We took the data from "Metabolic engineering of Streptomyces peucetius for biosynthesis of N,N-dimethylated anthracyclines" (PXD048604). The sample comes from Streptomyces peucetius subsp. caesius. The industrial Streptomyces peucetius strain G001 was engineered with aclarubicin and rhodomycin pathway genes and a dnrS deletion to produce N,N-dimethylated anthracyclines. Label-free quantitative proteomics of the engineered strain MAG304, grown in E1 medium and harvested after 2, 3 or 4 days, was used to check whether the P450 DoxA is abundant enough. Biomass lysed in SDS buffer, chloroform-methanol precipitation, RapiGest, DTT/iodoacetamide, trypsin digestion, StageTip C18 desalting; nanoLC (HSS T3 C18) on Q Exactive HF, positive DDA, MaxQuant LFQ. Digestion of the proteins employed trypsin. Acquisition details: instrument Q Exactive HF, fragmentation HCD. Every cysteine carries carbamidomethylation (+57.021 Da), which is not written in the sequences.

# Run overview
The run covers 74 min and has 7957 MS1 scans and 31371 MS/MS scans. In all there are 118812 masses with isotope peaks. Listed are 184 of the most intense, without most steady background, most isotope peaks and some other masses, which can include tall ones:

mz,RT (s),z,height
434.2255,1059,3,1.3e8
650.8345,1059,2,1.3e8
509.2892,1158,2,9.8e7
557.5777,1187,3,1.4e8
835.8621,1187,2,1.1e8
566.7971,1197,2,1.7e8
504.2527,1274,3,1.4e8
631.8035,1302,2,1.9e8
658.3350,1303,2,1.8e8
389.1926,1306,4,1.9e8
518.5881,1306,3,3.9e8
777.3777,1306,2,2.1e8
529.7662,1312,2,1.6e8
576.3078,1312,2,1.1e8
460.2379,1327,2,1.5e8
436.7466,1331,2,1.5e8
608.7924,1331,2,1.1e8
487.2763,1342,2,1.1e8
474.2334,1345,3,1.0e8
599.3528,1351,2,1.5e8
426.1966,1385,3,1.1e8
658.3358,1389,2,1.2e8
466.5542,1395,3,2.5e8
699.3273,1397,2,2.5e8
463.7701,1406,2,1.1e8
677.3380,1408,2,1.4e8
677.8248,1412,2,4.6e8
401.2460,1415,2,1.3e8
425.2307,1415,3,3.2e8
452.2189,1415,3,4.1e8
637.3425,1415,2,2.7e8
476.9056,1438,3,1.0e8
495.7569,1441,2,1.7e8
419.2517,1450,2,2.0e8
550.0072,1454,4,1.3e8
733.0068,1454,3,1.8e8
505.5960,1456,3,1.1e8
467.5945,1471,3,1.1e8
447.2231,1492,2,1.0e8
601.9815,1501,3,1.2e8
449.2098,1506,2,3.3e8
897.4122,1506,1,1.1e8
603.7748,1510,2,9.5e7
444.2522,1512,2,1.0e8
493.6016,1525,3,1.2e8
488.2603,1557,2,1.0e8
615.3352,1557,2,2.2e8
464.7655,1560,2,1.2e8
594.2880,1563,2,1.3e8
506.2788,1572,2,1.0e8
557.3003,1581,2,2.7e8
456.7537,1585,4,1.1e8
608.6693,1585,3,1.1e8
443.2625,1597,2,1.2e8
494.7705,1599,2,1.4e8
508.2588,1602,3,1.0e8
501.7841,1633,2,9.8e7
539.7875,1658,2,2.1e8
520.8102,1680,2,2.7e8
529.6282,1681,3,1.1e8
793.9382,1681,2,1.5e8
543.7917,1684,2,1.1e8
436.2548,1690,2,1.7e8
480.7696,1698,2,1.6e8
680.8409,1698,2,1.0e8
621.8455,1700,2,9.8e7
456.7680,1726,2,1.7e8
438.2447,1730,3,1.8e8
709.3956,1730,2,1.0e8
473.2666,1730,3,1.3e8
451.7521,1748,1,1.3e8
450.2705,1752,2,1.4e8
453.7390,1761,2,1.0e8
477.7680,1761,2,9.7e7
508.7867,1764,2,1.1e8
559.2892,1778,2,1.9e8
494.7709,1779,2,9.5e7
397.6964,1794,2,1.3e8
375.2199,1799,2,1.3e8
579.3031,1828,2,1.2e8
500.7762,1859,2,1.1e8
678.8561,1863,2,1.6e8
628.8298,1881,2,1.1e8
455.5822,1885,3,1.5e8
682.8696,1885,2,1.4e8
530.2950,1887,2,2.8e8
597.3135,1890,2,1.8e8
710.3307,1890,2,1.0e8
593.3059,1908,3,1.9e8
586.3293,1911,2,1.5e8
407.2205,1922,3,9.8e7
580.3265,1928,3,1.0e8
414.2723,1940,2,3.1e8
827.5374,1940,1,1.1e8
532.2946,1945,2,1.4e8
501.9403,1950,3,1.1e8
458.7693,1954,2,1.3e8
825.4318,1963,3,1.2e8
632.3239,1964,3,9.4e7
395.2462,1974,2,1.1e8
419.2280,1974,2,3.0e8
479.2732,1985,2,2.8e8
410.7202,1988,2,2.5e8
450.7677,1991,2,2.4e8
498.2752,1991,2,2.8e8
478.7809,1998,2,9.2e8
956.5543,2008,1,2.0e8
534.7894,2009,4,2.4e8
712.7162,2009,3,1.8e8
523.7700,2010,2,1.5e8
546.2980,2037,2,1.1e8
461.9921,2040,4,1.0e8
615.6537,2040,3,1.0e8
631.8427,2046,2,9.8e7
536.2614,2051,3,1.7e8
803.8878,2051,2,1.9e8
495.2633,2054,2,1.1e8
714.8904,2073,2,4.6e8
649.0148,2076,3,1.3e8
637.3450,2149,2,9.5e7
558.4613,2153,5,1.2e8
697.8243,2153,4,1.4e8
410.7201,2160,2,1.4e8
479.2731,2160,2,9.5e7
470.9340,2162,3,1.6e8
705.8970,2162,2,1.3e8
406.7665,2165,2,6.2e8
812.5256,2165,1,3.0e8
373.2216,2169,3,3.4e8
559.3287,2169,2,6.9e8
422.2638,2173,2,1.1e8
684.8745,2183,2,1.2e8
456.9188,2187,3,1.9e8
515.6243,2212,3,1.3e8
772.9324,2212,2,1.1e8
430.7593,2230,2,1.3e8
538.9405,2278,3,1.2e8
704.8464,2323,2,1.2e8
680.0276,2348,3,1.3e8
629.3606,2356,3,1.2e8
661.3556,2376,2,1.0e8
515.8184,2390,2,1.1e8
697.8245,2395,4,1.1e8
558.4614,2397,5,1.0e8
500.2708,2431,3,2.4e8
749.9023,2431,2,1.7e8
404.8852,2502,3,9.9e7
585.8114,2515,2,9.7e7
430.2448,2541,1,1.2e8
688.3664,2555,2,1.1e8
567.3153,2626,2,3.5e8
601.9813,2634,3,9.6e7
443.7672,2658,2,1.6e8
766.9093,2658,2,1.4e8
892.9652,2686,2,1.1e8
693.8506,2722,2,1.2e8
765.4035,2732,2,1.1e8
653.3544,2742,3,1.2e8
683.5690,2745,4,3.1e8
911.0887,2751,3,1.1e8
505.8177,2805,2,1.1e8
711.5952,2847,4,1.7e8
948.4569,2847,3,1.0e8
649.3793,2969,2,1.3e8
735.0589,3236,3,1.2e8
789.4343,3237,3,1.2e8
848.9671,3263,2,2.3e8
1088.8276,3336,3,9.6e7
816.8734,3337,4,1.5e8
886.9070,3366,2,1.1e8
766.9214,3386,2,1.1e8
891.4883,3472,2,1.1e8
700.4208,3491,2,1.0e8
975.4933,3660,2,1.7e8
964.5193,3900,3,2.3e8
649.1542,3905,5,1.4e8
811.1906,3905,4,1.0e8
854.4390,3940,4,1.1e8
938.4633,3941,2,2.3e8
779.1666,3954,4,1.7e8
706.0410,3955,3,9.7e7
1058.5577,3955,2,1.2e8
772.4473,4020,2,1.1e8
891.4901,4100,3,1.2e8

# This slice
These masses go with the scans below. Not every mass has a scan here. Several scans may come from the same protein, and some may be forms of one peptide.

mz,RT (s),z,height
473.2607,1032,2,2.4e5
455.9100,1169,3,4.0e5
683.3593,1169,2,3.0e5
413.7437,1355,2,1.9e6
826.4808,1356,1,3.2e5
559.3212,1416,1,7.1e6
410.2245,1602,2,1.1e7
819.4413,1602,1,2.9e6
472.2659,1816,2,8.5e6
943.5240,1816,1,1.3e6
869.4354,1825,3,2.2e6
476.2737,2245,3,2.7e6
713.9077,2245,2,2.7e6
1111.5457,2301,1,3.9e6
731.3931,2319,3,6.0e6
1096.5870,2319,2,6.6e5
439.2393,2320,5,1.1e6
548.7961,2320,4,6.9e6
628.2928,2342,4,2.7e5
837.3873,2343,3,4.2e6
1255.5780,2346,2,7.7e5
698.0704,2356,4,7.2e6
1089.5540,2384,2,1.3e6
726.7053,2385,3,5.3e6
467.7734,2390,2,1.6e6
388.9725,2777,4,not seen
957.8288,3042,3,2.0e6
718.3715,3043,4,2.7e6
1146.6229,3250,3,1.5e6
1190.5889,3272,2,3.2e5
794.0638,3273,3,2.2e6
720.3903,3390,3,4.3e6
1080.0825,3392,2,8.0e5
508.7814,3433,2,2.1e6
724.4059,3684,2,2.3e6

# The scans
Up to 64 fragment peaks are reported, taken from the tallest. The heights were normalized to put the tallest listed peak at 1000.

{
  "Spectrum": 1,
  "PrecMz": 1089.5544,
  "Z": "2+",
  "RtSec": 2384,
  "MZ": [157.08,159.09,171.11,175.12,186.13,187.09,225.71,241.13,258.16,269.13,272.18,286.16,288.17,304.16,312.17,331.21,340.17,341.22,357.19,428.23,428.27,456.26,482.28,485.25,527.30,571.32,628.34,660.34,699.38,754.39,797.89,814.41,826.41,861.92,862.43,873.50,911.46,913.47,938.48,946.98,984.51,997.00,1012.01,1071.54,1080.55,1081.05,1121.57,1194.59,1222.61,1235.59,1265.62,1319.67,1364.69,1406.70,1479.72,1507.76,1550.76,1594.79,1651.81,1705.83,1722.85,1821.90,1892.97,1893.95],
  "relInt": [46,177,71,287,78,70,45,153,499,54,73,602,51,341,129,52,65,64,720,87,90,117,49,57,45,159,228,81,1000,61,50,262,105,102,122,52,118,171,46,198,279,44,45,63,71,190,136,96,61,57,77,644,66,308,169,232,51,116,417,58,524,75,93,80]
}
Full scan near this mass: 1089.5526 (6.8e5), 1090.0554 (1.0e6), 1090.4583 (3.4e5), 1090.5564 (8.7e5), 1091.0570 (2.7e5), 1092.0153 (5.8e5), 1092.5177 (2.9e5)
Annotation:
mz,ion
175.12,y1 +R
304.16,y2 +E
571.32,y5 +PGL
628.34,y6 +G
699.38,y7 +A
814.41,y8 +D
913.47,y9 +V
984.51,y10 +A
1121.57,y11 +H
1222.61,y12 +T
1319.67,y13 +P
660.34,y13++
1406.70,y14 +S
1507.76,y15 +T
754.39,y15++
1594.79,y16 +S
797.89,y16++
1651.81,y17 +G
826.41,y17++
1722.85,y18 +A
861.92,y18++
1821.90,y19 +V
911.46,y19++
1892.97,y20 +A
946.98,y20++
286.16,b2 +WV
357.19,b3 +A
456.26,b4 +V
527.30,b5 +A
1194.59,b12
1265.62,b13 +A
1364.69,b14 +V
1479.72,b15 +D
1550.76,b16 +A
1705.83,y18-NH3
938.48,b10-H2O
258.16,a2
1080.55,prec-H2O++
171.11,VA internal
341.22,VAVA internal
159.09,imm(W)
862.43,y18++ iso1
Putative IDs: {"WVAVAGSTSPTHAVDAGPGLER": "high, 99%"}

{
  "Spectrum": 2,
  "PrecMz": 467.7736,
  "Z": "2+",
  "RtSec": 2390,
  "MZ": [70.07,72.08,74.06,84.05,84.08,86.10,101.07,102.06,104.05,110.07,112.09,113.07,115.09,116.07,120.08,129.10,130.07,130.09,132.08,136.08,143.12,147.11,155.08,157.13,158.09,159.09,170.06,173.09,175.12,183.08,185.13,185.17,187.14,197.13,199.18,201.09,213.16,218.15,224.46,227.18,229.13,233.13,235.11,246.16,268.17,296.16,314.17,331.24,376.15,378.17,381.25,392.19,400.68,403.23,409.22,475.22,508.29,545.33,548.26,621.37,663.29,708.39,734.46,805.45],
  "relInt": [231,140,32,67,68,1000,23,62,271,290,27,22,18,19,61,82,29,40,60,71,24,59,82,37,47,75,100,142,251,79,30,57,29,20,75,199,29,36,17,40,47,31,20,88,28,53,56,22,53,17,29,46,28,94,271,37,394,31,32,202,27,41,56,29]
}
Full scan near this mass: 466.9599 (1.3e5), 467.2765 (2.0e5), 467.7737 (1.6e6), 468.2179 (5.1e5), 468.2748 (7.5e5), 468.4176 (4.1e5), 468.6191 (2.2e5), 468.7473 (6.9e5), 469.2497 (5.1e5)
Annotation:
mz,ion
175.12,y1 +R
246.16,y2 +A
409.22,y3 +Y
508.29,y4 +V
621.37,y5 +L
734.46,y6 +L
201.09,b2 +EA
314.17,b3 +L
158.09,y1-NH3
229.13,y2-NH3
392.19,y3-NH3
183.08,b2-H2O
296.16,b3-H2O
102.06,a1
173.09,a2
157.13,AL-CO internal
185.13,AL internal
185.17,LV-CO internal
199.18,LL-CO internal
213.16,LV internal
227.18,LL internal
235.11,YA internal
72.08,imm(V)
84.05,imm(E-H2O)
86.10,imm(L/I)
112.09,imm(R-NH3)
136.08,imm(Y)
Putative IDs: {"EALLVYAR": "high, 99%"}
Source protein: Helix-turn-helix domain-containing protein (OGH68_10875, A0ABY6I4N4)
Probably mixed in: MPYDVLAK/2 at m/z 468.75, with y1 147.11, y2 218.15, y3 331.24, y5 545.33, y6 708.39, y7 805.45

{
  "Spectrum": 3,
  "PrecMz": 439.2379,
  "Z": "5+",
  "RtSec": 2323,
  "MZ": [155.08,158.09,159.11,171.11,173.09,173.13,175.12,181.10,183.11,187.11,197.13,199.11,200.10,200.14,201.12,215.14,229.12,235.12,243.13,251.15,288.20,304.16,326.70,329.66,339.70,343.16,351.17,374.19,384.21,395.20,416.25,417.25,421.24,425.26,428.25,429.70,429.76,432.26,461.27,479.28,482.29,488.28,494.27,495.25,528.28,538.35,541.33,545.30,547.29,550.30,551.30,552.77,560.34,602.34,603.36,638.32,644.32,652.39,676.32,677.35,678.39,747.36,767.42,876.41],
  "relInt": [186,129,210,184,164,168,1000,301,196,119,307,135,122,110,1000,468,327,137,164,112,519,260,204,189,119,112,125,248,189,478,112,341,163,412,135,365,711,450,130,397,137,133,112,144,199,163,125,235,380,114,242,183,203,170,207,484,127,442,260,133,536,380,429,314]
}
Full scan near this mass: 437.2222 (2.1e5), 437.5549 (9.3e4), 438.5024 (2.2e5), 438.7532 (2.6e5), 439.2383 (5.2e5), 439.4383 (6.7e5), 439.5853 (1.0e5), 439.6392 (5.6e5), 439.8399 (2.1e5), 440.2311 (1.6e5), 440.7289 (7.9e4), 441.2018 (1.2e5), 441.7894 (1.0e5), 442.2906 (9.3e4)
Annotation:
mz,ion
175.12,y1 +R
304.16,y2 +E
432.26,y3 +K
547.29,y4 +D
676.32,y5 +E
747.36,y6 +A
374.19,y6++
876.41,y7 +E
495.25,y8++ +I
552.77,y9++ +D
428.25,b4
541.33,b5 +I
678.39,b6 +H
339.70,b6++
488.28,b9++ +PTV
602.34,b11++ +ID
158.09,y1-NH3
329.66,y5-H2O++
429.70,y7-H2O++
479.28,b9-H2O++
Putative IDs: {"KGELIHPTVIDIEAEDKER": "high, 99%"}

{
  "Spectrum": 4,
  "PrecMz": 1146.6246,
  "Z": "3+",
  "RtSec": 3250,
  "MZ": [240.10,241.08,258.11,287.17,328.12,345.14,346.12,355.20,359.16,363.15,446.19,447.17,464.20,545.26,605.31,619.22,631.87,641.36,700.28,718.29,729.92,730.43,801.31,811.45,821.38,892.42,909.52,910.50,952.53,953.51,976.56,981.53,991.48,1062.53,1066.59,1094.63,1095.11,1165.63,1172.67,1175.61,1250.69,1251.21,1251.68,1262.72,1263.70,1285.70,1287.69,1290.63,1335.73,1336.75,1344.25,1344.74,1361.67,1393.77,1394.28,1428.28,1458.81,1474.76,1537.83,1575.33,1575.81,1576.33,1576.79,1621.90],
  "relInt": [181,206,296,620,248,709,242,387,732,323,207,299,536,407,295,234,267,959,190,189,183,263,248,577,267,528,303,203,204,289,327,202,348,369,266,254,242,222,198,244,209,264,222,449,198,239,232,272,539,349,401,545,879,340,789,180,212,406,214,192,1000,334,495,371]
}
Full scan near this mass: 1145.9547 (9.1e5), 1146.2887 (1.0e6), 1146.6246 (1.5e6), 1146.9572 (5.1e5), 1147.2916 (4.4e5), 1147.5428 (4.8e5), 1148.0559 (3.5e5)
Annotation:
mz,ion
363.15,y3 +QES
464.20,y4 +T
1575.33,y30++
287.17,b3 +TGK
641.36,b7
910.50,b10 +PAT
1066.59,b11 +R
1262.72,b13 +PV
631.87,b13++
729.92,b15++ +PV
1621.90,b16 +Y
811.45,b16++
909.52,b18++ +PV
1094.63,b21++ +KIE
1287.69,b25++
1344.25,b26++ +L
1393.77,b27++ +V
345.14,y3-H2O
346.12,y3-NH3
446.19,y4-H2O
447.17,y4-NH3
545.26,y5-H2O
1474.76,y28-NH3++
1335.73,b26-NH3++
1428.28,b28-H2O++
240.10,QE-H2O internal
258.11,QE internal
355.20,PSGL internal
359.16,TQE internal
1394.28,b27++ iso1
Putative IDs: {"TGKPSGLPATRPVPVYPVKIEGDDVLVSVTQES selected as M+2": "fairly high, 90%"}
Source protein: Non-heme iron oxygenase ferredoxin subunit (OGH68_08315, A0ABY6I418)

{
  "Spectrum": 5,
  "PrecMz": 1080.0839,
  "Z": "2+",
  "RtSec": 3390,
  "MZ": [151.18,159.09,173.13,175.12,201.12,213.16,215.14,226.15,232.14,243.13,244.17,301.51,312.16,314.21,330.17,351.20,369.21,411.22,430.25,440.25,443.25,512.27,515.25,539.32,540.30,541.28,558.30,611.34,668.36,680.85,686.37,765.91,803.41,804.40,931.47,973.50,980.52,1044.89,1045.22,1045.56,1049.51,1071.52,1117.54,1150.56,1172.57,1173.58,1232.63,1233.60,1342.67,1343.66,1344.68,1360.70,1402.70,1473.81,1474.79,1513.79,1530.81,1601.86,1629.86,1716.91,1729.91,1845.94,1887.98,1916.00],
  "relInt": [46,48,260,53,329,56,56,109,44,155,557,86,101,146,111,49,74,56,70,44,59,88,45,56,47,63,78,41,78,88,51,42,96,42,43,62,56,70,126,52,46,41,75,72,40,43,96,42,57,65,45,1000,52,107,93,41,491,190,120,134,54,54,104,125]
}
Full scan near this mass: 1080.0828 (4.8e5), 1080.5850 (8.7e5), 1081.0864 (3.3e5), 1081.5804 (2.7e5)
Annotation:
mz,ion
244.17,y2 +PK
430.25,y3 +W
558.30,y4 +Q
1049.51,y8
1150.56,y9 +T
1360.70,y11 +PL
680.85,y11++
1530.81,y13 +GL
765.91,y13++
1629.86,y14 +V
1716.91,y15 +S
1845.94,y16 +E
201.12,b2 +TV
314.21,b3 +L
443.25,b4 +E
686.37,b7 +SVG
1601.86,b15
1729.91,b16 +Q
1916.00,b17 +W
226.15,y2-H2O
540.30,y4-H2O
541.28,y4-NH3
1513.79,y13-NH3
512.27,b5-H2O
611.34,b6-H2O
668.36,b7-H2O
173.13,a2
213.16,VL internal
215.14,LT internal
243.13,LE internal
312.16,LES-H2O internal
330.17,LES internal
159.09,imm(W)
Putative IDs: {"TVLESVGLPLTYRGDQWPK": "high, 99%"}

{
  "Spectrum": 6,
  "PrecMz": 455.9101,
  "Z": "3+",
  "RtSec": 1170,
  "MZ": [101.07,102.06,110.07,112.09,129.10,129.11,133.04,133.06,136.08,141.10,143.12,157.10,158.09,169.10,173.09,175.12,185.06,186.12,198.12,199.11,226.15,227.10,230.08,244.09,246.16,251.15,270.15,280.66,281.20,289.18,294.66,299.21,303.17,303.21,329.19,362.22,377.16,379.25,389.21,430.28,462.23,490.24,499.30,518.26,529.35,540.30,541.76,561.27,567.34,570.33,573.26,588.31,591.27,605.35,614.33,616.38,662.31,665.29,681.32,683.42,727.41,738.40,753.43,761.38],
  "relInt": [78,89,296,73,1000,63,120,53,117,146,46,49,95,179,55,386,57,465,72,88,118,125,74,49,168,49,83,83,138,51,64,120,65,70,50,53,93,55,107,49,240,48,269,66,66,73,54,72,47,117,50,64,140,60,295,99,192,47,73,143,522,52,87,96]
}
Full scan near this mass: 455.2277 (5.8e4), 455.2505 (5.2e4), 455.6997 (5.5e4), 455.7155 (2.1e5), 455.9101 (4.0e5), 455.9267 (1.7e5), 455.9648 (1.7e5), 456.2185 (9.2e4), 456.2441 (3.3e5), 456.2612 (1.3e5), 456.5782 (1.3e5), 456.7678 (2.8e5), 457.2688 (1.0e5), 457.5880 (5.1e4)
Annotation:
mz,ion
175.12,y1 +R
246.16,y2 +A
462.23,y4 +SE
591.27,y5 +E
662.31,y6 +A
761.38,y7 +V
379.25,b3 +KLH
303.17,b5++ +PE
158.09,y1-NH3
573.26,y5-H2O
362.22,b3-NH3
588.31,b5-NH3
294.66,b5-NH3++
102.06,imm(E)
110.07,imm(H)
112.09,imm(R-NH3)
129.11,imm(R)
Putative IDs: {"KLHPEVAESEAR": "high, 99%"}

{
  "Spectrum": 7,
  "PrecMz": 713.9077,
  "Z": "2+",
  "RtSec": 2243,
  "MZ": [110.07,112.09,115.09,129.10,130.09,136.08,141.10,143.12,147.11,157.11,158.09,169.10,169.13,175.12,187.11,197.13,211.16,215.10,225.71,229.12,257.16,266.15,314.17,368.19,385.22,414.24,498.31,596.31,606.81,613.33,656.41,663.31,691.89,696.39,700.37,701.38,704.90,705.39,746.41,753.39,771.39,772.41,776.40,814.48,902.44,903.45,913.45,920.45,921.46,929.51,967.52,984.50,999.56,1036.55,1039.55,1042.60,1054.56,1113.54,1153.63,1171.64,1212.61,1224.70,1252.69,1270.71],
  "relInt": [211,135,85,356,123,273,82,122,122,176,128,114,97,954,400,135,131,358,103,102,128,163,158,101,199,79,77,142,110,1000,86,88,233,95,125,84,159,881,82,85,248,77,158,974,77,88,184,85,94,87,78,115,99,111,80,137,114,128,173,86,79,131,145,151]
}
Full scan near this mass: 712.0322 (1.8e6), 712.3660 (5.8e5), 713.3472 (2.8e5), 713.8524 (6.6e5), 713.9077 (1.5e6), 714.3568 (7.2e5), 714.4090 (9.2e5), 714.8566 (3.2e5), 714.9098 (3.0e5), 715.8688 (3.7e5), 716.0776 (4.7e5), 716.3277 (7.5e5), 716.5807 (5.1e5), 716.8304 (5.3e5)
Annotation:
mz,ion
175.12,y1 +R
656.41,y6
814.48,y8 +GT
929.51,y9 +D
1042.60,y10 +L
1171.64,y11 +E
1270.71,y12 +V
385.22,b3 +RVE
498.31,b4 +L
613.33,b5 +D
771.39,b7 +GT
967.52,b9 +PV
1054.56,b10 +S
1153.63,b11 +V
1252.69,b12 +V
157.11,y1-H2O
158.09,y1-NH3
257.16,y2-NH3
368.19,b3-NH3
596.31,b5-NH3
753.39,b7-H2O
1036.55,b10-H2O
1224.70,a12
704.90,prec-H2O++
705.39,prec-NH3++
169.10,VS-H2O internal
169.13,PV-CO internal
187.11,VS internal
197.13,PV internal
229.12,VE internal
112.09,imm(R-NH3)
Putative IDs: {"RVELDGTPVSVVR": "high, 99%"}
Source protein: Non-heme iron oxygenase ferredoxin subunit (OGH68_08315, A0ABY6I418)
Probably mixed in: DVVEAHLENCLK/2 at m/z 713.86, with y1 147.11, b2 215.10, b3 314.17, y5 663.31, y6 776.40, y8 984.50, y9 1113.54, y10 1212.61

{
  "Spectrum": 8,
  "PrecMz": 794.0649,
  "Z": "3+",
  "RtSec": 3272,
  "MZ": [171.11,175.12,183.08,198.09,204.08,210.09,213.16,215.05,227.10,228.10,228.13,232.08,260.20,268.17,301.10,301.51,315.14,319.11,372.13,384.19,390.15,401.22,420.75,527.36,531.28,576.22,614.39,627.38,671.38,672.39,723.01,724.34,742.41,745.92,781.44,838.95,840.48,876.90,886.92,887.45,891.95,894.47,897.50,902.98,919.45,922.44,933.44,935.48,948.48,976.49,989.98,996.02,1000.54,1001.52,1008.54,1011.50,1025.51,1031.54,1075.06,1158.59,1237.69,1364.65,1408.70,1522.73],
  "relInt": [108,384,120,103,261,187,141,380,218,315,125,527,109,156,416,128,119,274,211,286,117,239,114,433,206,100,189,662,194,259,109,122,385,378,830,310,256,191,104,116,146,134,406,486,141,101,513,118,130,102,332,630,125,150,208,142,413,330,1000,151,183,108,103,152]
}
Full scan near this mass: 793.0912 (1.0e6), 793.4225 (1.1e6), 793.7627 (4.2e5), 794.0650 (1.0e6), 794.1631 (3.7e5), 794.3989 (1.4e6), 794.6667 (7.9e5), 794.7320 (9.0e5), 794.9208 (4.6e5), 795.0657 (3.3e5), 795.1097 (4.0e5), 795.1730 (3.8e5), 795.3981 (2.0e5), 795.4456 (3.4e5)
Annotation:
mz,ion
175.12,y1 +R
401.22,y3 +PE
627.38,y5 +LL
742.41,y6 +D
1237.69,y11
745.92,y13++ +PR
781.44,y14++ +A
838.95,y15++ +D
902.98,y16++ +Q
996.02,y17++ +W
1031.54,y18++ +A
1075.06,y19++ +S
232.08,b2 +AC
319.11,b3 +S
390.15,b4 +A
576.22,b5 +W
384.19,y3-NH3
894.47,y16-NH3++
301.10,b3-H2O
372.13,b4-H2O
204.08,a2
213.16,VL internal
227.10,PE internal
315.14,WQ internal
Putative IDs: {"ACSAWQDAPRPVLADDLLPER": "high, 99%"}
Source protein: Helix-turn-helix domain-containing protein (OGH68_10875, A0ABY6I4N4)

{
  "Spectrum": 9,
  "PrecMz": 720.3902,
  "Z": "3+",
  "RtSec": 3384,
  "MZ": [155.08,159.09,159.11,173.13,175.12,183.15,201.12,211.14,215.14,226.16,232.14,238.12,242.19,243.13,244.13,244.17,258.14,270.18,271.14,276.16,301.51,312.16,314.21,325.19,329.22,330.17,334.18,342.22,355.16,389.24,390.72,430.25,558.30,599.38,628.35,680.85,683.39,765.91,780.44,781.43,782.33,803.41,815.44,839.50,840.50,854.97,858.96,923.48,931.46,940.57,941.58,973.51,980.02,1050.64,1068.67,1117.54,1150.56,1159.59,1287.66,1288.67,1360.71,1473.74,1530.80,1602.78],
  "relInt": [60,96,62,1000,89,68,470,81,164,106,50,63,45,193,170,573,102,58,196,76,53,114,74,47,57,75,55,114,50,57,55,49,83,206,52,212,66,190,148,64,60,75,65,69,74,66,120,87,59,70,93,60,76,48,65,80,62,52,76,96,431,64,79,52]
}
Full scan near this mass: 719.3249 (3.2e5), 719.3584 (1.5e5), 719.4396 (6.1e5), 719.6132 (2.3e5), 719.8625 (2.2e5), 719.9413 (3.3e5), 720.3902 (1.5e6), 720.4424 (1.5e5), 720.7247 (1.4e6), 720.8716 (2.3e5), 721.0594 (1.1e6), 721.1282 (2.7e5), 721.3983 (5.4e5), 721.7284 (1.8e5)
Same neutral mass as scan 5, at another charge and at about the same time. Shared peaks include scan 5's y2, y3, y4, y9, y11, y11++, y13 and y13++.
Annotation:
mz,ion
244.17,y2 +PK
430.25,y3 +W
558.30,y4 +Q
1150.56,y9
1360.71,y11 +PL
680.85,y11++
1530.80,y13 +GL
765.91,y13++
815.44,y14++ +V
858.96,y15++ +S
923.48,y16++ +E
980.02,y17++ +L
201.12,b2 +TV
314.21,b3 +L
226.16,y2-H2O
271.14,y4-NH3++
781.43,b8-H2O
173.13,a2
183.15,LP-CO internal
211.14,LP internal
215.14,LT internal
243.13,LE internal
244.13,SVG internal
270.18,VGL internal
312.16,LES-H2O internal
330.17,LES internal
159.09,imm(W)
Putative IDs: {"TVLESVGLPLTYRGDQWPK": "high, 99%"}
Probably mixed in: VGNVKDLLPLLEK/2 at m/z 719.44, with y2 276.16, y3 389.24, y5 599.38, b8 839.50, y8 940.57, y9 1068.67

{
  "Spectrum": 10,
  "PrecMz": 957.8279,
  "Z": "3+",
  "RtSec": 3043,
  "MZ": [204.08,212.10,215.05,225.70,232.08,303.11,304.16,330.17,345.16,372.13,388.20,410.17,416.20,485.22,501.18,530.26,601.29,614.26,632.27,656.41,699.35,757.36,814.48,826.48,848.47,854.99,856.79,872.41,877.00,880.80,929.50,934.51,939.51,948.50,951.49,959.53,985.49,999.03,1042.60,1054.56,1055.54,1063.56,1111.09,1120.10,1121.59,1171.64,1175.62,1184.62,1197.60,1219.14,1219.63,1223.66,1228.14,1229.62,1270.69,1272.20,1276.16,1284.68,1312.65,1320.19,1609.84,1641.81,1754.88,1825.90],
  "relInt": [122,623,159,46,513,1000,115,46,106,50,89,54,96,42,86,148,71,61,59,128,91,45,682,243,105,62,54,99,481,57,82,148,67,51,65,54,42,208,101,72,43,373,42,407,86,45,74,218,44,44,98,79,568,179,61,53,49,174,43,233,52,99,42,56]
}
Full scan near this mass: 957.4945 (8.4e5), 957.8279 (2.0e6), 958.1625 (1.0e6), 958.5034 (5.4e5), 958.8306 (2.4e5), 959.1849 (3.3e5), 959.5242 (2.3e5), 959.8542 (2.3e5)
Annotation:
mz,ion
656.41,y6
814.48,y8 +GT
929.50,y9 +D
1042.60,y10 +L
1171.64,y11 +E
1270.69,y12 +V
826.48,y15++ +PKR
877.00,y16++ +T
934.51,y17++ +D
999.03,y18++ +E
1063.56,y19++ +E
1120.10,y20++ +L
1184.62,y21++ +E
1228.14,y22++ +S
1284.68,y23++ +L
856.79,y23+++
1320.19,y24++ +A
232.08,b2 +AC
303.11,b3 +A
416.20,b4 +L
632.27,b6 +SE
1054.56,y19-H2O++
1111.09,y20-H2O++
1175.62,y21-H2O++
1219.14,y22-H2O++
1219.63,y22-NH3++
1276.16,y23-NH3++
485.22,b5-H2O
614.26,b6-H2O
204.08,a2
388.20,a4
951.49,prec-H2O+++
330.17,LSE internal
345.16,CAL internal
Putative IDs: {"ACALSELEEDTPKRVELDGTPVSVVR selected as M+1": "high, 99%"}
Source protein: Non-heme iron oxygenase ferredoxin subunit (OGH68_08315, A0ABY6I418)

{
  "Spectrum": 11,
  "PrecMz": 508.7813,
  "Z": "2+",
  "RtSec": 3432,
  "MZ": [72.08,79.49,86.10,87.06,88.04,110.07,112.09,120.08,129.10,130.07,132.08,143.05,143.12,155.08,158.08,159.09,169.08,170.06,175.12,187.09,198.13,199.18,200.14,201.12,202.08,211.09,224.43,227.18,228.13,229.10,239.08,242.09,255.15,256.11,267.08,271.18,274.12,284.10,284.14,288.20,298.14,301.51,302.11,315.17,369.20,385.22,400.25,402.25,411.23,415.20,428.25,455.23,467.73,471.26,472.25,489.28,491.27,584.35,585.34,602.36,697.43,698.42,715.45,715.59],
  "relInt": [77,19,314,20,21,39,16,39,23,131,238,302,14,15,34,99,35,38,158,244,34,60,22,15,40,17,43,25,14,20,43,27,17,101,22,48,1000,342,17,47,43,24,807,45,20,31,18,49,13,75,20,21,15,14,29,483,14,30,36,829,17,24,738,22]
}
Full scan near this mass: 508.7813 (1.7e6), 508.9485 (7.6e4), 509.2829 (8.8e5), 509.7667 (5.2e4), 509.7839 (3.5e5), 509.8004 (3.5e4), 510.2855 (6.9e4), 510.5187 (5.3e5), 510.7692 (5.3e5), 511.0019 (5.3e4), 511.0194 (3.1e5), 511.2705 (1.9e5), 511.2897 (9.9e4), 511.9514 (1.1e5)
Annotation:
mz,ion
175.12,y1 +R
288.20,y2 +L
402.25,y3 +N
489.28,y4 +S
602.36,y5 +L
715.45,y6 +L
302.11,b2 +DW
415.20,b3 +L
271.18,y2-NH3
385.22,y3-NH3
471.26,y4-H2O
472.25,y4-NH3
584.35,y5-H2O
697.43,y6-H2O
698.42,y6-NH3
284.10,b2-H2O
88.04,a1
274.12,a2
199.18,LL-CO internal
200.14,NL-CO internal
201.12,LS internal
202.08,SN internal
227.18,LL internal
228.13,NL internal
315.17,LSN internal
428.25,LLSN internal
86.10,imm(L/I)
87.06,imm(N)
112.09,imm(R-NH3)
159.09,imm(W)
Putative IDs: {"DWLLSNLR": "high, 99%"}

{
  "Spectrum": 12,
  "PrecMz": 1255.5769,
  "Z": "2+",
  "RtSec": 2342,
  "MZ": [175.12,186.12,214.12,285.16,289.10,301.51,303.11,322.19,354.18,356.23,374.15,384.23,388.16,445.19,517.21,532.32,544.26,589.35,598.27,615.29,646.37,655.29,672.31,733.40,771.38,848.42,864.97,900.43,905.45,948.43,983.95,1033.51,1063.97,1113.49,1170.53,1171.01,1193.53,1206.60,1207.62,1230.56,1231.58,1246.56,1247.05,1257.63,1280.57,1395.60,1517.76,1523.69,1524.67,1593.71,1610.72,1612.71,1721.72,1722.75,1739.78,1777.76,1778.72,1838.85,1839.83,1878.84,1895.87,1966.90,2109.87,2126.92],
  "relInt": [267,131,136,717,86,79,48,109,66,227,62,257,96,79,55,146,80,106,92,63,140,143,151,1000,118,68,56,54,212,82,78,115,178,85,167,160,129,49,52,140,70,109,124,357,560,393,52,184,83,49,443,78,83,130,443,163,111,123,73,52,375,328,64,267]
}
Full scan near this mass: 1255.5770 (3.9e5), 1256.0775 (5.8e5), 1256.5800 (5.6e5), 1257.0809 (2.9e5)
Annotation:
mz,ion
175.12,y1 +R
322.19,y2 +F
532.32,y4 +PL
589.35,y5 +G
646.37,y6 +G
733.40,y7 +S
848.42,y8 +D
905.45,y9 +G
1033.51,y10 +Q
1193.53,y11 +C
1280.57,y12 +S
1395.60,y13 +D
1523.69,y14 +K
1610.72,y15 +S
1739.78,y16 +E
1838.85,y17 +V
1895.87,y18 +G
948.43,y18++
1966.90,y19 +A
983.95,y19++
2126.92,y20 +C
1063.97,y20++
1113.49,y21++ +V
1170.53,y22++ +N
285.16,b3 +AVN
384.23,b4 +V
544.26,b5 +C
615.29,b6 +A
672.31,b7 +G
771.38,b8 +V
900.43,b9 +E
1230.56,b12 +SKD
1777.76,b17
1593.71,y15-NH3
1721.72,y16-H2O
1722.75,y16-NH3
1878.84,y18-NH3
2109.87,y20-NH3
598.27,b6-NH3
655.29,b7-NH3
356.23,a4
1246.56,prec-H2O++
1247.05,prec-NH3++
186.12,VN-CO internal
214.12,VN internal
289.10,CQ internal
374.15,NVC internal
388.16,VCAG internal
445.19,NVCA internal
Putative IDs: {"AVNVCAGVESKDSCQGDSGGPLFR": "high, 99%"}

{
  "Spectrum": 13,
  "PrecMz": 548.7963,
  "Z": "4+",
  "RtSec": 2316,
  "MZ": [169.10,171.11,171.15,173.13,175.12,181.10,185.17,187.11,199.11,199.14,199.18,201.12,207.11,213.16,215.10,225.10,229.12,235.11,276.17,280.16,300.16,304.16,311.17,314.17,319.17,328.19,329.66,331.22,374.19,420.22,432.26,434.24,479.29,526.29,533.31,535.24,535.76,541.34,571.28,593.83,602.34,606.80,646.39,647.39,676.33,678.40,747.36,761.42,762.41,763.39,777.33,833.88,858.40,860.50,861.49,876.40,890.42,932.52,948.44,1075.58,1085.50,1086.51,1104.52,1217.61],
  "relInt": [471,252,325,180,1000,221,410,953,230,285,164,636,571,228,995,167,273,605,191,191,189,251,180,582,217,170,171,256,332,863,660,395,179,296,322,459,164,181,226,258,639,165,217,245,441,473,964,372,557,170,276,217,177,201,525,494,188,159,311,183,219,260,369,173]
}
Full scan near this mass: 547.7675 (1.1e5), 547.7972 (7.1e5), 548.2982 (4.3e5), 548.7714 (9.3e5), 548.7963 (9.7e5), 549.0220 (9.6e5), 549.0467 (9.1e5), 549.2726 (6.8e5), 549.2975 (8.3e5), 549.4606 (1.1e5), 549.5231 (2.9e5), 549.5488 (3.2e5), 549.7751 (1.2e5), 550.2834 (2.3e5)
The same neutral mass as scan 3, in a different charge state and at about the same time. Shared peaks include that scan's b11++, y1, y2, y3, y5, y6, y6++ and y7.
Annotation:
mz,ion
175.12,y1 +R
304.16,y2 +E
432.26,y3 +K
676.33,y5 +ED
747.36,y6 +A
374.19,y6++
876.40,y7 +E
1104.52,y9 +DI
1217.61,y10 +I
541.34,b5
678.40,b6 +H
602.34,b11++
329.66,y5-H2O++
858.40,y7-H2O
1086.51,y9-H2O
169.10,b2-NH3
593.83,b11-NH3++
300.16,GEL internal
314.17,IEA internal
328.19,VID internal
526.29,PTVID internal
Putative IDs: {"KGELIHPTVIDIEAEDKER": "high, 99%"}

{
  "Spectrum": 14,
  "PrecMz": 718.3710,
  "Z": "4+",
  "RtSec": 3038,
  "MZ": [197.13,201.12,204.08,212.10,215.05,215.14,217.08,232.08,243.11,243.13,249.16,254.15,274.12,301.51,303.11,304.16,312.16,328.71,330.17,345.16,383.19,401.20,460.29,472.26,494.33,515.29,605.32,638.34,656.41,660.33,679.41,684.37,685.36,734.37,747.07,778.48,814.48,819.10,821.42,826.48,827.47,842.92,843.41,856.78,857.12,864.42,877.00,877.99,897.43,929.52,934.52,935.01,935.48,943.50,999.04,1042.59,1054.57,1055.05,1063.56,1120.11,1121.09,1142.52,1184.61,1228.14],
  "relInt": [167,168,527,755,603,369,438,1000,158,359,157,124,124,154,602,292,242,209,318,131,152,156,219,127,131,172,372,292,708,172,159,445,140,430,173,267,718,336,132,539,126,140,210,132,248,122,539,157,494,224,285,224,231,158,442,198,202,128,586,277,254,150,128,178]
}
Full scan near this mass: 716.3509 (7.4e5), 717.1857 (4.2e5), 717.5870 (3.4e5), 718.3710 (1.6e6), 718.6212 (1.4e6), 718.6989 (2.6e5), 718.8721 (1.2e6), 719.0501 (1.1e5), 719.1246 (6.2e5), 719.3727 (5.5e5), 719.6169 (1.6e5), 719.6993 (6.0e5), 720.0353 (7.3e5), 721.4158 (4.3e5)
Compared with scan 7, the neutral mass is about 1443.65 Da heavier. The peaks in common include that scan's y6, y8, y9 and y10.
Annotation:
mz,ion
460.29,y4
656.41,y6 +PV
328.71,y6++
814.48,y8 +GT
929.52,y9 +D
1042.59,y10 +L
826.48,y15++
877.00,y16++ +T
934.52,y17++ +D
999.04,y18++ +E
1063.56,y19++ +E
1120.11,y20++ +L
747.07,y20+++
1184.61,y21++ +E
1228.14,y22++ +S
819.10,y22+++
856.78,y23+++ +L
232.08,b2 +AC
303.11,b3 +A
1054.57,y19-H2O++
1055.05,y19-NH3++
204.08,a2
197.13,PV internal
201.12,LS internal
215.14,EL-CO internal
217.08,SE internal
243.13,EL internal
312.16,LSE-H2O internal
330.17,LSE internal
345.16,CAL internal
401.20,ALSE internal
857.12,y23+++ iso1
Putative IDs: {"ACALSELEEDTPKRVELDGTPVSVVR": "high, 99%"}
Source protein: Non-heme iron oxygenase ferredoxin subunit (OGH68_08315, A0ABY6I418)

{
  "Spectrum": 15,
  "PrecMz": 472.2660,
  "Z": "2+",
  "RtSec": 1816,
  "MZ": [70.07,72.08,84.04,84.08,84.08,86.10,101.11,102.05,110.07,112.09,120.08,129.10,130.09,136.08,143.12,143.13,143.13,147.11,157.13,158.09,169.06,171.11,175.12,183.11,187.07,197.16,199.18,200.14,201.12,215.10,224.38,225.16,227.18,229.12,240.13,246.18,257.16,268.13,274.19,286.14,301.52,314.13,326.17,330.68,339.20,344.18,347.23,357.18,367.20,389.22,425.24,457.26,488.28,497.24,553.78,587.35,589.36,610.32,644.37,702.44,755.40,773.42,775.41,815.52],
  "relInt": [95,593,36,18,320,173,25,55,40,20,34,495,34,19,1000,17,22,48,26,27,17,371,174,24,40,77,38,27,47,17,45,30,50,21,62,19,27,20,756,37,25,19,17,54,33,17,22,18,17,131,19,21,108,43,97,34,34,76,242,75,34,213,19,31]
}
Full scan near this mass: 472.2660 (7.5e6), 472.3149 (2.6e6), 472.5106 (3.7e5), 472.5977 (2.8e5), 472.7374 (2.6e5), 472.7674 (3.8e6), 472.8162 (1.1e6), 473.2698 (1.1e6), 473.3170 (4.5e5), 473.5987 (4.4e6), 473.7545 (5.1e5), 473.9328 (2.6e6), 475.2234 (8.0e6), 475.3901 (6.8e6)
Annotation:
mz,ion
175.12,y1 +R
274.19,y2 +V
389.22,y3 +D
488.28,y4 +V
644.37,y6 +GV
773.42,y7 +E
171.11,b2 +AV
357.18,b4 +EG
158.09,y1-NH3
257.16,y2-NH3
755.40,y7-H2O
143.12,a2
169.06,EG-H2O internal
187.07,EG internal
201.12,VE-CO internal
215.10,VD internal
229.12,VE internal
268.13,VEG-H2O internal
286.14,VEG internal
72.08,imm(V)
84.04,imm(E-H2O)
102.05,imm(E)
112.09,imm(R-NH3)
Putative IDs: {"AVEGVVDVR": "high, 99%"}

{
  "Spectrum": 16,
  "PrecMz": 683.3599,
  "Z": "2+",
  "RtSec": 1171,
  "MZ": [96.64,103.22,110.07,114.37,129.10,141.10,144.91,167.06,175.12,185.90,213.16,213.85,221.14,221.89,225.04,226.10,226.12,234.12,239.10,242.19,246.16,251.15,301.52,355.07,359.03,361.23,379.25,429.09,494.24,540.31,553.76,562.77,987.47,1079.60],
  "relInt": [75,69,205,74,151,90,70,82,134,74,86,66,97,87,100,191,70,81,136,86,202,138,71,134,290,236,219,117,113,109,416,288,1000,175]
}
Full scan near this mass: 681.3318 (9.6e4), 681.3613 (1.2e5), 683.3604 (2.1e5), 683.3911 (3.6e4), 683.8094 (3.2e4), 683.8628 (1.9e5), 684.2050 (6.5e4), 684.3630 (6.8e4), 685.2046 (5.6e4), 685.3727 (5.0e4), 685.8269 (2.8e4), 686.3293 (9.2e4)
The same neutral mass as scan 6, at another charge and at about the same time. The peaks in common include scan 6's b3, y1 and y2.
Annotation:
mz,ion
175.12,y1 +R
246.16,y2 +A
987.47,y9
494.24,y9++
562.77,y10++ +H
242.19,b2 +KL
379.25,b3 +H
553.76,y10-H2O++
361.23,b3-H2O
251.15,LH internal
110.07,imm(H)
Putative IDs: {"KLHPEVAESEAR": "fairly high, 90%"}

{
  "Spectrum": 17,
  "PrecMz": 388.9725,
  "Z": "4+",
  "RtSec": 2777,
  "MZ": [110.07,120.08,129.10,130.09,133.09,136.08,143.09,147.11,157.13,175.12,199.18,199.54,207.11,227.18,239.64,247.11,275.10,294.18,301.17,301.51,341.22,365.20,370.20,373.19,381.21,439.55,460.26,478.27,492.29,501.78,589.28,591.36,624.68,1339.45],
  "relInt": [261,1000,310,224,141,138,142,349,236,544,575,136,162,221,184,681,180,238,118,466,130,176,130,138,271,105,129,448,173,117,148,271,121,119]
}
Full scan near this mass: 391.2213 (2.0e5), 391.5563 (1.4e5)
Annotation:
mz,ion
147.11,y1 +K
294.18,y2 +F
381.21,y3 +S
478.27,y4 +P
239.64,y4++
227.18,b2 +II
341.22,b3 +N
591.36,b5 +IH
129.10,y1-H2O
130.09,y1-NH3
460.26,y4-H2O
199.18,a2
365.20,NIH internal
110.07,imm(H)
120.08,imm(F)
Putative IDs: {"IINIHHSFLPSFK": "high, 99%"}
Source protein: Formyltetrahydrofolate deformylase (purU, A0ABY6IAB0)

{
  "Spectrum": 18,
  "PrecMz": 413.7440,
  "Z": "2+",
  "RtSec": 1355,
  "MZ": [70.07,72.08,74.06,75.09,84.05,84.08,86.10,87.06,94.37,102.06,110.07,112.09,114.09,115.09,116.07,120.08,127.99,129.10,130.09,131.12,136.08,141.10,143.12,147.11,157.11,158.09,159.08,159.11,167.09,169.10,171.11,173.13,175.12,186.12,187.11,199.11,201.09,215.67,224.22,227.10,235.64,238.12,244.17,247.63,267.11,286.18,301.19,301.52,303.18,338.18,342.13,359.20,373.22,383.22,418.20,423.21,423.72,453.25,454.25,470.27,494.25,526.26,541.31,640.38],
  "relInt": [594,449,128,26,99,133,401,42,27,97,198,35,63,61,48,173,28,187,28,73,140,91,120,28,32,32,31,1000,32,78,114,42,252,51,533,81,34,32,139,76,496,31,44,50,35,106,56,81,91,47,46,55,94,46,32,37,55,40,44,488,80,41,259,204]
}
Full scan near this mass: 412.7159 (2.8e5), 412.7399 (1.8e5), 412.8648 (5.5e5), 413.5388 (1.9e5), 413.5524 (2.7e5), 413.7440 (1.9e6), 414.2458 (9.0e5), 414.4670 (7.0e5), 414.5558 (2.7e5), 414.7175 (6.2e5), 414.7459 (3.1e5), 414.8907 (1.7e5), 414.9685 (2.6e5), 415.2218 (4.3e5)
Annotation:
mz,ion
175.12,y1 +R
373.22,y3 +PT
470.27,y4 +P
235.64,y4++
541.31,y5 +A
640.38,y6 +V
187.11,b2 +SV
286.18,b3 +V
157.11,y1-H2O
158.09,y1-NH3
453.25,y4-NH3
169.10,b2-H2O
159.11,a2
143.12,VA-CO internal
171.11,VA internal
199.11,PT internal
70.07,imm(P)
72.08,imm(V)
74.06,imm(T)
112.09,imm(R-NH3)
Putative IDs: {"SVVAPPTR": "high, 99%"}
Source protein: Putative repressor (dnrO, Q54822)

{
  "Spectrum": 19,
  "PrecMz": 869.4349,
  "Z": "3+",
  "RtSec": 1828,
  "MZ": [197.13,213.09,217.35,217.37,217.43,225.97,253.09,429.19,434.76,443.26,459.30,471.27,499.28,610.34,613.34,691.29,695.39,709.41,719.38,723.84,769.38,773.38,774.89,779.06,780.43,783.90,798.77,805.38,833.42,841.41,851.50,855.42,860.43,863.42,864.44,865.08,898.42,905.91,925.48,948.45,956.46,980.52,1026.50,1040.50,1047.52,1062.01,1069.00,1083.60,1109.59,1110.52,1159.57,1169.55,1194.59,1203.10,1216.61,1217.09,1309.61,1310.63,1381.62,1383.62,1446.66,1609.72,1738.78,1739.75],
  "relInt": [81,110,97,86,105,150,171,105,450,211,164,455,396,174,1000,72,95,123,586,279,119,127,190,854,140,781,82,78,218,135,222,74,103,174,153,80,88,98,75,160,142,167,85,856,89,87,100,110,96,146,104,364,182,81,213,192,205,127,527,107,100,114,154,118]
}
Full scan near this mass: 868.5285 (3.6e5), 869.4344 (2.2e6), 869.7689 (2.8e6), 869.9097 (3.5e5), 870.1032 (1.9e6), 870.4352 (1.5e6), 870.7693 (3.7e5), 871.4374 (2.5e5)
Annotation:
mz,ion
471.27,y4
434.76,y8++
499.28,y9++ +E
613.34,y11++ +VE
719.38,y13++ +PD
783.90,y14++ +E
841.41,y15++ +D
956.46,y17++ +TE
779.06,y21+++
695.39,b7
925.48,b9 +TE
1040.50,b10 +D
1169.55,b11 +E
1381.62,b13 +PD
1609.72,b15 +VE
805.38,b15++
1738.78,b16 +E
1216.61,b23++
610.34,y5-NH3
709.41,y6-NH3
851.50,y8-NH3
980.52,y9-NH3
774.89,y14-H2O++
1159.57,y21-NH3++
863.42,prec-H2O+++
197.13,PV internal
213.09,PD internal
Putative IDs: {"AAEPVARTEDEPDVEEAAVRPAQR": "fairly high, 90%"}

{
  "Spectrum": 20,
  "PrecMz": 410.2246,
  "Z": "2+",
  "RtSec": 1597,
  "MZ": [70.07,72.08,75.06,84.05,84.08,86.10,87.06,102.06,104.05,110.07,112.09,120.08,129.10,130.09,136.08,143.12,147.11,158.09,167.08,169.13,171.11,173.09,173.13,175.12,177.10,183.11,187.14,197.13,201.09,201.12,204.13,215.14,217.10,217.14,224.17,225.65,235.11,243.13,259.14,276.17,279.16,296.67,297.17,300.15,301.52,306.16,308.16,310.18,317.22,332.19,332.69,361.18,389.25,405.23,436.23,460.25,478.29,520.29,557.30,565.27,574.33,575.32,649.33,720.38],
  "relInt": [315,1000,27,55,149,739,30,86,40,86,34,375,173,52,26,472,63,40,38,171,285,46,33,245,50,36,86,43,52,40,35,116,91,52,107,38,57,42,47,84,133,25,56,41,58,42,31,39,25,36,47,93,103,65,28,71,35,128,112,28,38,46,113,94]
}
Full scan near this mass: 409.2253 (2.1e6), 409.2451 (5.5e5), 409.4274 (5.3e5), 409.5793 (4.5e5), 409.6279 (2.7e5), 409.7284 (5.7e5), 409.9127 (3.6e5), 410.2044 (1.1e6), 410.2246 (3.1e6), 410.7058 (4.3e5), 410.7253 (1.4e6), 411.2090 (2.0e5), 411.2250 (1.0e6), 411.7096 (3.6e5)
Annotation:
mz,ion
175.12,y1 +R
276.17,y2 +T
389.25,y3 +L
520.29,y4 +M
649.33,y5 +E
720.38,y6 +A
171.11,b2 +VA
300.15,b3 +E
158.09,y1-NH3
259.14,y2-NH3
143.12,a2
173.09,AE-CO internal
187.14,LT-CO internal
197.13,LT-H2O internal
201.09,AE internal
215.14,LT internal
72.08,imm(V)
84.05,imm(E-H2O)
86.10,imm(L/I)
102.06,imm(E)
104.05,imm(M)
112.09,imm(R-NH3)
Putative IDs: {"VAEMLTR": "high, 99%"}

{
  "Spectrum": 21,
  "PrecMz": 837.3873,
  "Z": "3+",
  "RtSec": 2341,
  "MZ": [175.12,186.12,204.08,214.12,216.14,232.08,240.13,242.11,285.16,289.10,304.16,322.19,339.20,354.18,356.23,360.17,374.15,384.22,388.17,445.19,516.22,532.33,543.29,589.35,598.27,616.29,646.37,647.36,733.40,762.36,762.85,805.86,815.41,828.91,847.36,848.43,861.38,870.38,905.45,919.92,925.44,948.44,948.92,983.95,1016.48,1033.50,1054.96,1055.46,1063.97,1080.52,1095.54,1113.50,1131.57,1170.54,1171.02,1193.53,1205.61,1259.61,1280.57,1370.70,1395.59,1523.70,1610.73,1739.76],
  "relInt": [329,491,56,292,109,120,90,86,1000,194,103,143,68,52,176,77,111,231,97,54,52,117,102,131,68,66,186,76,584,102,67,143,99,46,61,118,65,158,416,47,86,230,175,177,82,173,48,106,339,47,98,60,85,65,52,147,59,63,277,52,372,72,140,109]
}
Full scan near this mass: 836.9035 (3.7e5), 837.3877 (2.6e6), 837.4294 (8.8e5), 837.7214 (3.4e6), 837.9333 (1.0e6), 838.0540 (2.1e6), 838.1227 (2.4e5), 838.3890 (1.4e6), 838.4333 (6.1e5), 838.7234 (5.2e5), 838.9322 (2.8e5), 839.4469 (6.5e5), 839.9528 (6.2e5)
The same neutral mass as scan 12, in a different charge state and at about the same time. Recurring here: that scan's y14, y15, y16, y18++, y19++, y20++, y21++ and y22++.
Annotation:
mz,ion
175.12,y1 +R
322.19,y2 +F
532.33,y4 +PL
589.35,y5 +G
646.37,y6 +G
733.40,y7 +S
848.43,y8 +D
905.45,y9 +G
1033.50,y10 +Q
1193.53,y11 +C
1280.57,y12 +S
1395.59,y13 +D
1523.70,y14 +K
762.36,y14++
1610.73,y15 +S
805.86,y15++
1739.76,y16 +E
870.38,y16++
919.92,y17++ +V
948.44,y18++ +G
983.95,y19++ +A
1063.97,y20++ +C
1113.50,y21++ +V
1170.54,y22++ +N
285.16,b3 +AVN
384.22,b4 +V
1016.48,y10-NH3
861.38,y16-H2O++
1054.96,y20-H2O++
1055.46,y20-NH3++
598.27,b6-NH3
356.23,a4
186.12,VN-CO internal
204.08,CA-CO internal
214.12,VN internal
216.14,SK internal
232.08,CA internal
289.10,CQ internal
374.15,NVC internal
388.17,VCAG internal
445.19,NVCA internal
Putative IDs: {"AVNVCAGVESKDSCQGDSGGPLFR": "high, 99%"}

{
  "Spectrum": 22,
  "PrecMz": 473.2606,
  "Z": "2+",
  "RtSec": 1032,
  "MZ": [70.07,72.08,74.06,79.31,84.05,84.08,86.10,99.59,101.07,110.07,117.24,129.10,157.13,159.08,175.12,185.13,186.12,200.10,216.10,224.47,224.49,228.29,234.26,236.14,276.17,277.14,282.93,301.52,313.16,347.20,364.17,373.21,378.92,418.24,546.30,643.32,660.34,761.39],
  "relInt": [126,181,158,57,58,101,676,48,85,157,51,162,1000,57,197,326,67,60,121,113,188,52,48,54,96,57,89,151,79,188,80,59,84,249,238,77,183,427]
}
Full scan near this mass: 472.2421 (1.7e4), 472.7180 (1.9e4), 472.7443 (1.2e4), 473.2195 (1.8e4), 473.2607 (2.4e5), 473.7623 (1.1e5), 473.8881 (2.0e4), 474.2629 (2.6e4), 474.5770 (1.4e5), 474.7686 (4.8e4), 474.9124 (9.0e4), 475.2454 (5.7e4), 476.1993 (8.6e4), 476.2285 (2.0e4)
Annotation:
mz,ion
175.12,y1 +R
276.17,y2 +T
347.20,y3 +A
418.24,y4 +A
546.30,y5 +Q
660.34,y6 +N
761.39,y7 +T
185.13,b2 +AI
643.32,y6-NH3
157.13,a2
200.10,QA internal
216.10,TN internal
74.06,imm(T)
84.05,imm(Q-NH3)
86.10,imm(L/I)
101.07,imm(Q)
Putative IDs: {"AITNQAATR": "high, 99%"}
Source protein: Secreted protein (OGH68_30750, A0ABY6IEI7)

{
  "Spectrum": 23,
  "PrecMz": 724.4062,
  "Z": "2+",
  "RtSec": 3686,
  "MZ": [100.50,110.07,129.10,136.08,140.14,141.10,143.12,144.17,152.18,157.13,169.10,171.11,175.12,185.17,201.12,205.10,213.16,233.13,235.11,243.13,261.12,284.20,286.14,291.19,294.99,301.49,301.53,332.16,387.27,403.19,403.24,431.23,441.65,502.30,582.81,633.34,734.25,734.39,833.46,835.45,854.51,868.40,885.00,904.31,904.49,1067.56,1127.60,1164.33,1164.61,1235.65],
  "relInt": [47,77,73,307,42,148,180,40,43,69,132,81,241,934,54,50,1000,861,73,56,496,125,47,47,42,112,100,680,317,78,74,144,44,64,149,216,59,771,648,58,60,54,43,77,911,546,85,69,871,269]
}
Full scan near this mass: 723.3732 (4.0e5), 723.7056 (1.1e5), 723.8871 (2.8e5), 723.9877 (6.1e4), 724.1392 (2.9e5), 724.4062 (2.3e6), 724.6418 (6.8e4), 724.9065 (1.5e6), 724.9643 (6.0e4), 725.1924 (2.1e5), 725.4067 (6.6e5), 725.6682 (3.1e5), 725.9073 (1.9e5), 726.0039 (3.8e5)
Annotation:
mz,ion
175.12,y1 +R
387.27,y3 +VL
502.30,y4 +D
633.34,y5 +M
734.39,y6 +T
833.46,y7 +V
904.49,y8 +A
1067.56,y9 +Y
1164.61,y10 +P
582.81,y10++
1235.65,y11 +A
213.16,b2 +VL
284.20,b3 +A
185.17,a2
141.10,AP-CO internal
143.12,AV-CO internal
169.10,AP internal
171.11,AV internal
201.12,VT internal
233.13,PY-CO internal
235.11,YA internal
261.12,PY internal
332.16,APY internal
431.23,PYAV internal
136.08,imm(Y)
Putative IDs: {"VLAPYAVTMDVLR": "high, 99%"}

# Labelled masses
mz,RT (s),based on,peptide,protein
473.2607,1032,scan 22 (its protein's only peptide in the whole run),AITNQAATR,Secreted protein (A0ABY6IEI7) (rests on one peptide)
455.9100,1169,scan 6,KLHPEVAESEAR,-
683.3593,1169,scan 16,KLHPEVAESEAR,-
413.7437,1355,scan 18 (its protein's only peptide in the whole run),SVVAPPTR,dnrO (rests on one peptide)
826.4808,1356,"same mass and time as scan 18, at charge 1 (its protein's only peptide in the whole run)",SVVAPPTR,dnrO (rests on one peptide)
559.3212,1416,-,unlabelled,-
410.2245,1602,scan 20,VAEMLTR,-
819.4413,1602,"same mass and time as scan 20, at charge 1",VAEMLTR,-
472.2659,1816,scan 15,AVEGVVDVR,-
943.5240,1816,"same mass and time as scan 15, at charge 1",AVEGVVDVR,-
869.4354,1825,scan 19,AAEPVARTEDEPDVEEAAVRPAQR,-
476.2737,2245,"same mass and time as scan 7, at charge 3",RVELDGTPVSVVR,Non-heme iron oxygenase ferredoxin subunit (A0ABY6I418)
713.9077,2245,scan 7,RVELDGTPVSVVR,Non-heme iron oxygenase ferredoxin subunit (A0ABY6I418)
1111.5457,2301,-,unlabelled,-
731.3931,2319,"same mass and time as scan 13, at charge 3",KGELIHPTVIDIEAEDKER,-
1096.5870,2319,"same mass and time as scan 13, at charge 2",KGELIHPTVIDIEAEDKER,-
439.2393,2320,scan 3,KGELIHPTVIDIEAEDKER,-
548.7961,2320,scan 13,KGELIHPTVIDIEAEDKER,-
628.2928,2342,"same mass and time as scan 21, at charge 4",AVNVCAGVESKDSCQGDSGGPLFR,-
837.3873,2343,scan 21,AVNVCAGVESKDSCQGDSGGPLFR,-
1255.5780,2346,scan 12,AVNVCAGVESKDSCQGDSGGPLFR,-
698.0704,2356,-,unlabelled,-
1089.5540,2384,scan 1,WVAVAGSTSPTHAVDAGPGLER,-
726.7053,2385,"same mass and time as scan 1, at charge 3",WVAVAGSTSPTHAVDAGPGLER,-
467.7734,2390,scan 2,EALLVYAR,Helix-turn-helix domain-containing protein (A0ABY6I4N4)
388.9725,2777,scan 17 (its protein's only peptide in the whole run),IINIHHSFLPSFK,purU (rests on one peptide)
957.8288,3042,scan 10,ACALSELEEDTPKRVELDGTPVSVVR selected as M+1,Non-heme iron oxygenase ferredoxin subunit (A0ABY6I418)
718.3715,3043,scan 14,ACALSELEEDTPKRVELDGTPVSVVR,Non-heme iron oxygenase ferredoxin subunit (A0ABY6I418)
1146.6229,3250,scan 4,TGKPSGLPATRPVPVYPVKIEGDDVLVSVTQES selected as M+2,Non-heme iron oxygenase ferredoxin subunit (A0ABY6I418)
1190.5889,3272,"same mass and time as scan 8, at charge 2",ACSAWQDAPRPVLADDLLPER,Helix-turn-helix domain-containing protein (A0ABY6I4N4)
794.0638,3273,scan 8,ACSAWQDAPRPVLADDLLPER,Helix-turn-helix domain-containing protein (A0ABY6I4N4)
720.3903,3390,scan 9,TVLESVGLPLTYRGDQWPK,-
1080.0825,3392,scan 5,TVLESVGLPLTYRGDQWPK,-
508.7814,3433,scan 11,DWLLSNLR,-
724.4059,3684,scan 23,VLAPYAVTMDVLR,-

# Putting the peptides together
- Scans 2 and 8: 2 peptides of Helix-turn-helix domain-containing protein (OGH68_10875, A0ABY6I4N4). These scans cover residues 126-133 and 279-299 of its 394 residues.
- Scans 4, 7, 10 and 14: 3 peptides of Non-heme iron oxygenase ferredoxin subunit (OGH68_08315, A0ABY6I418). These scans cover residues 6-31 and 73-105 of its 105 residues.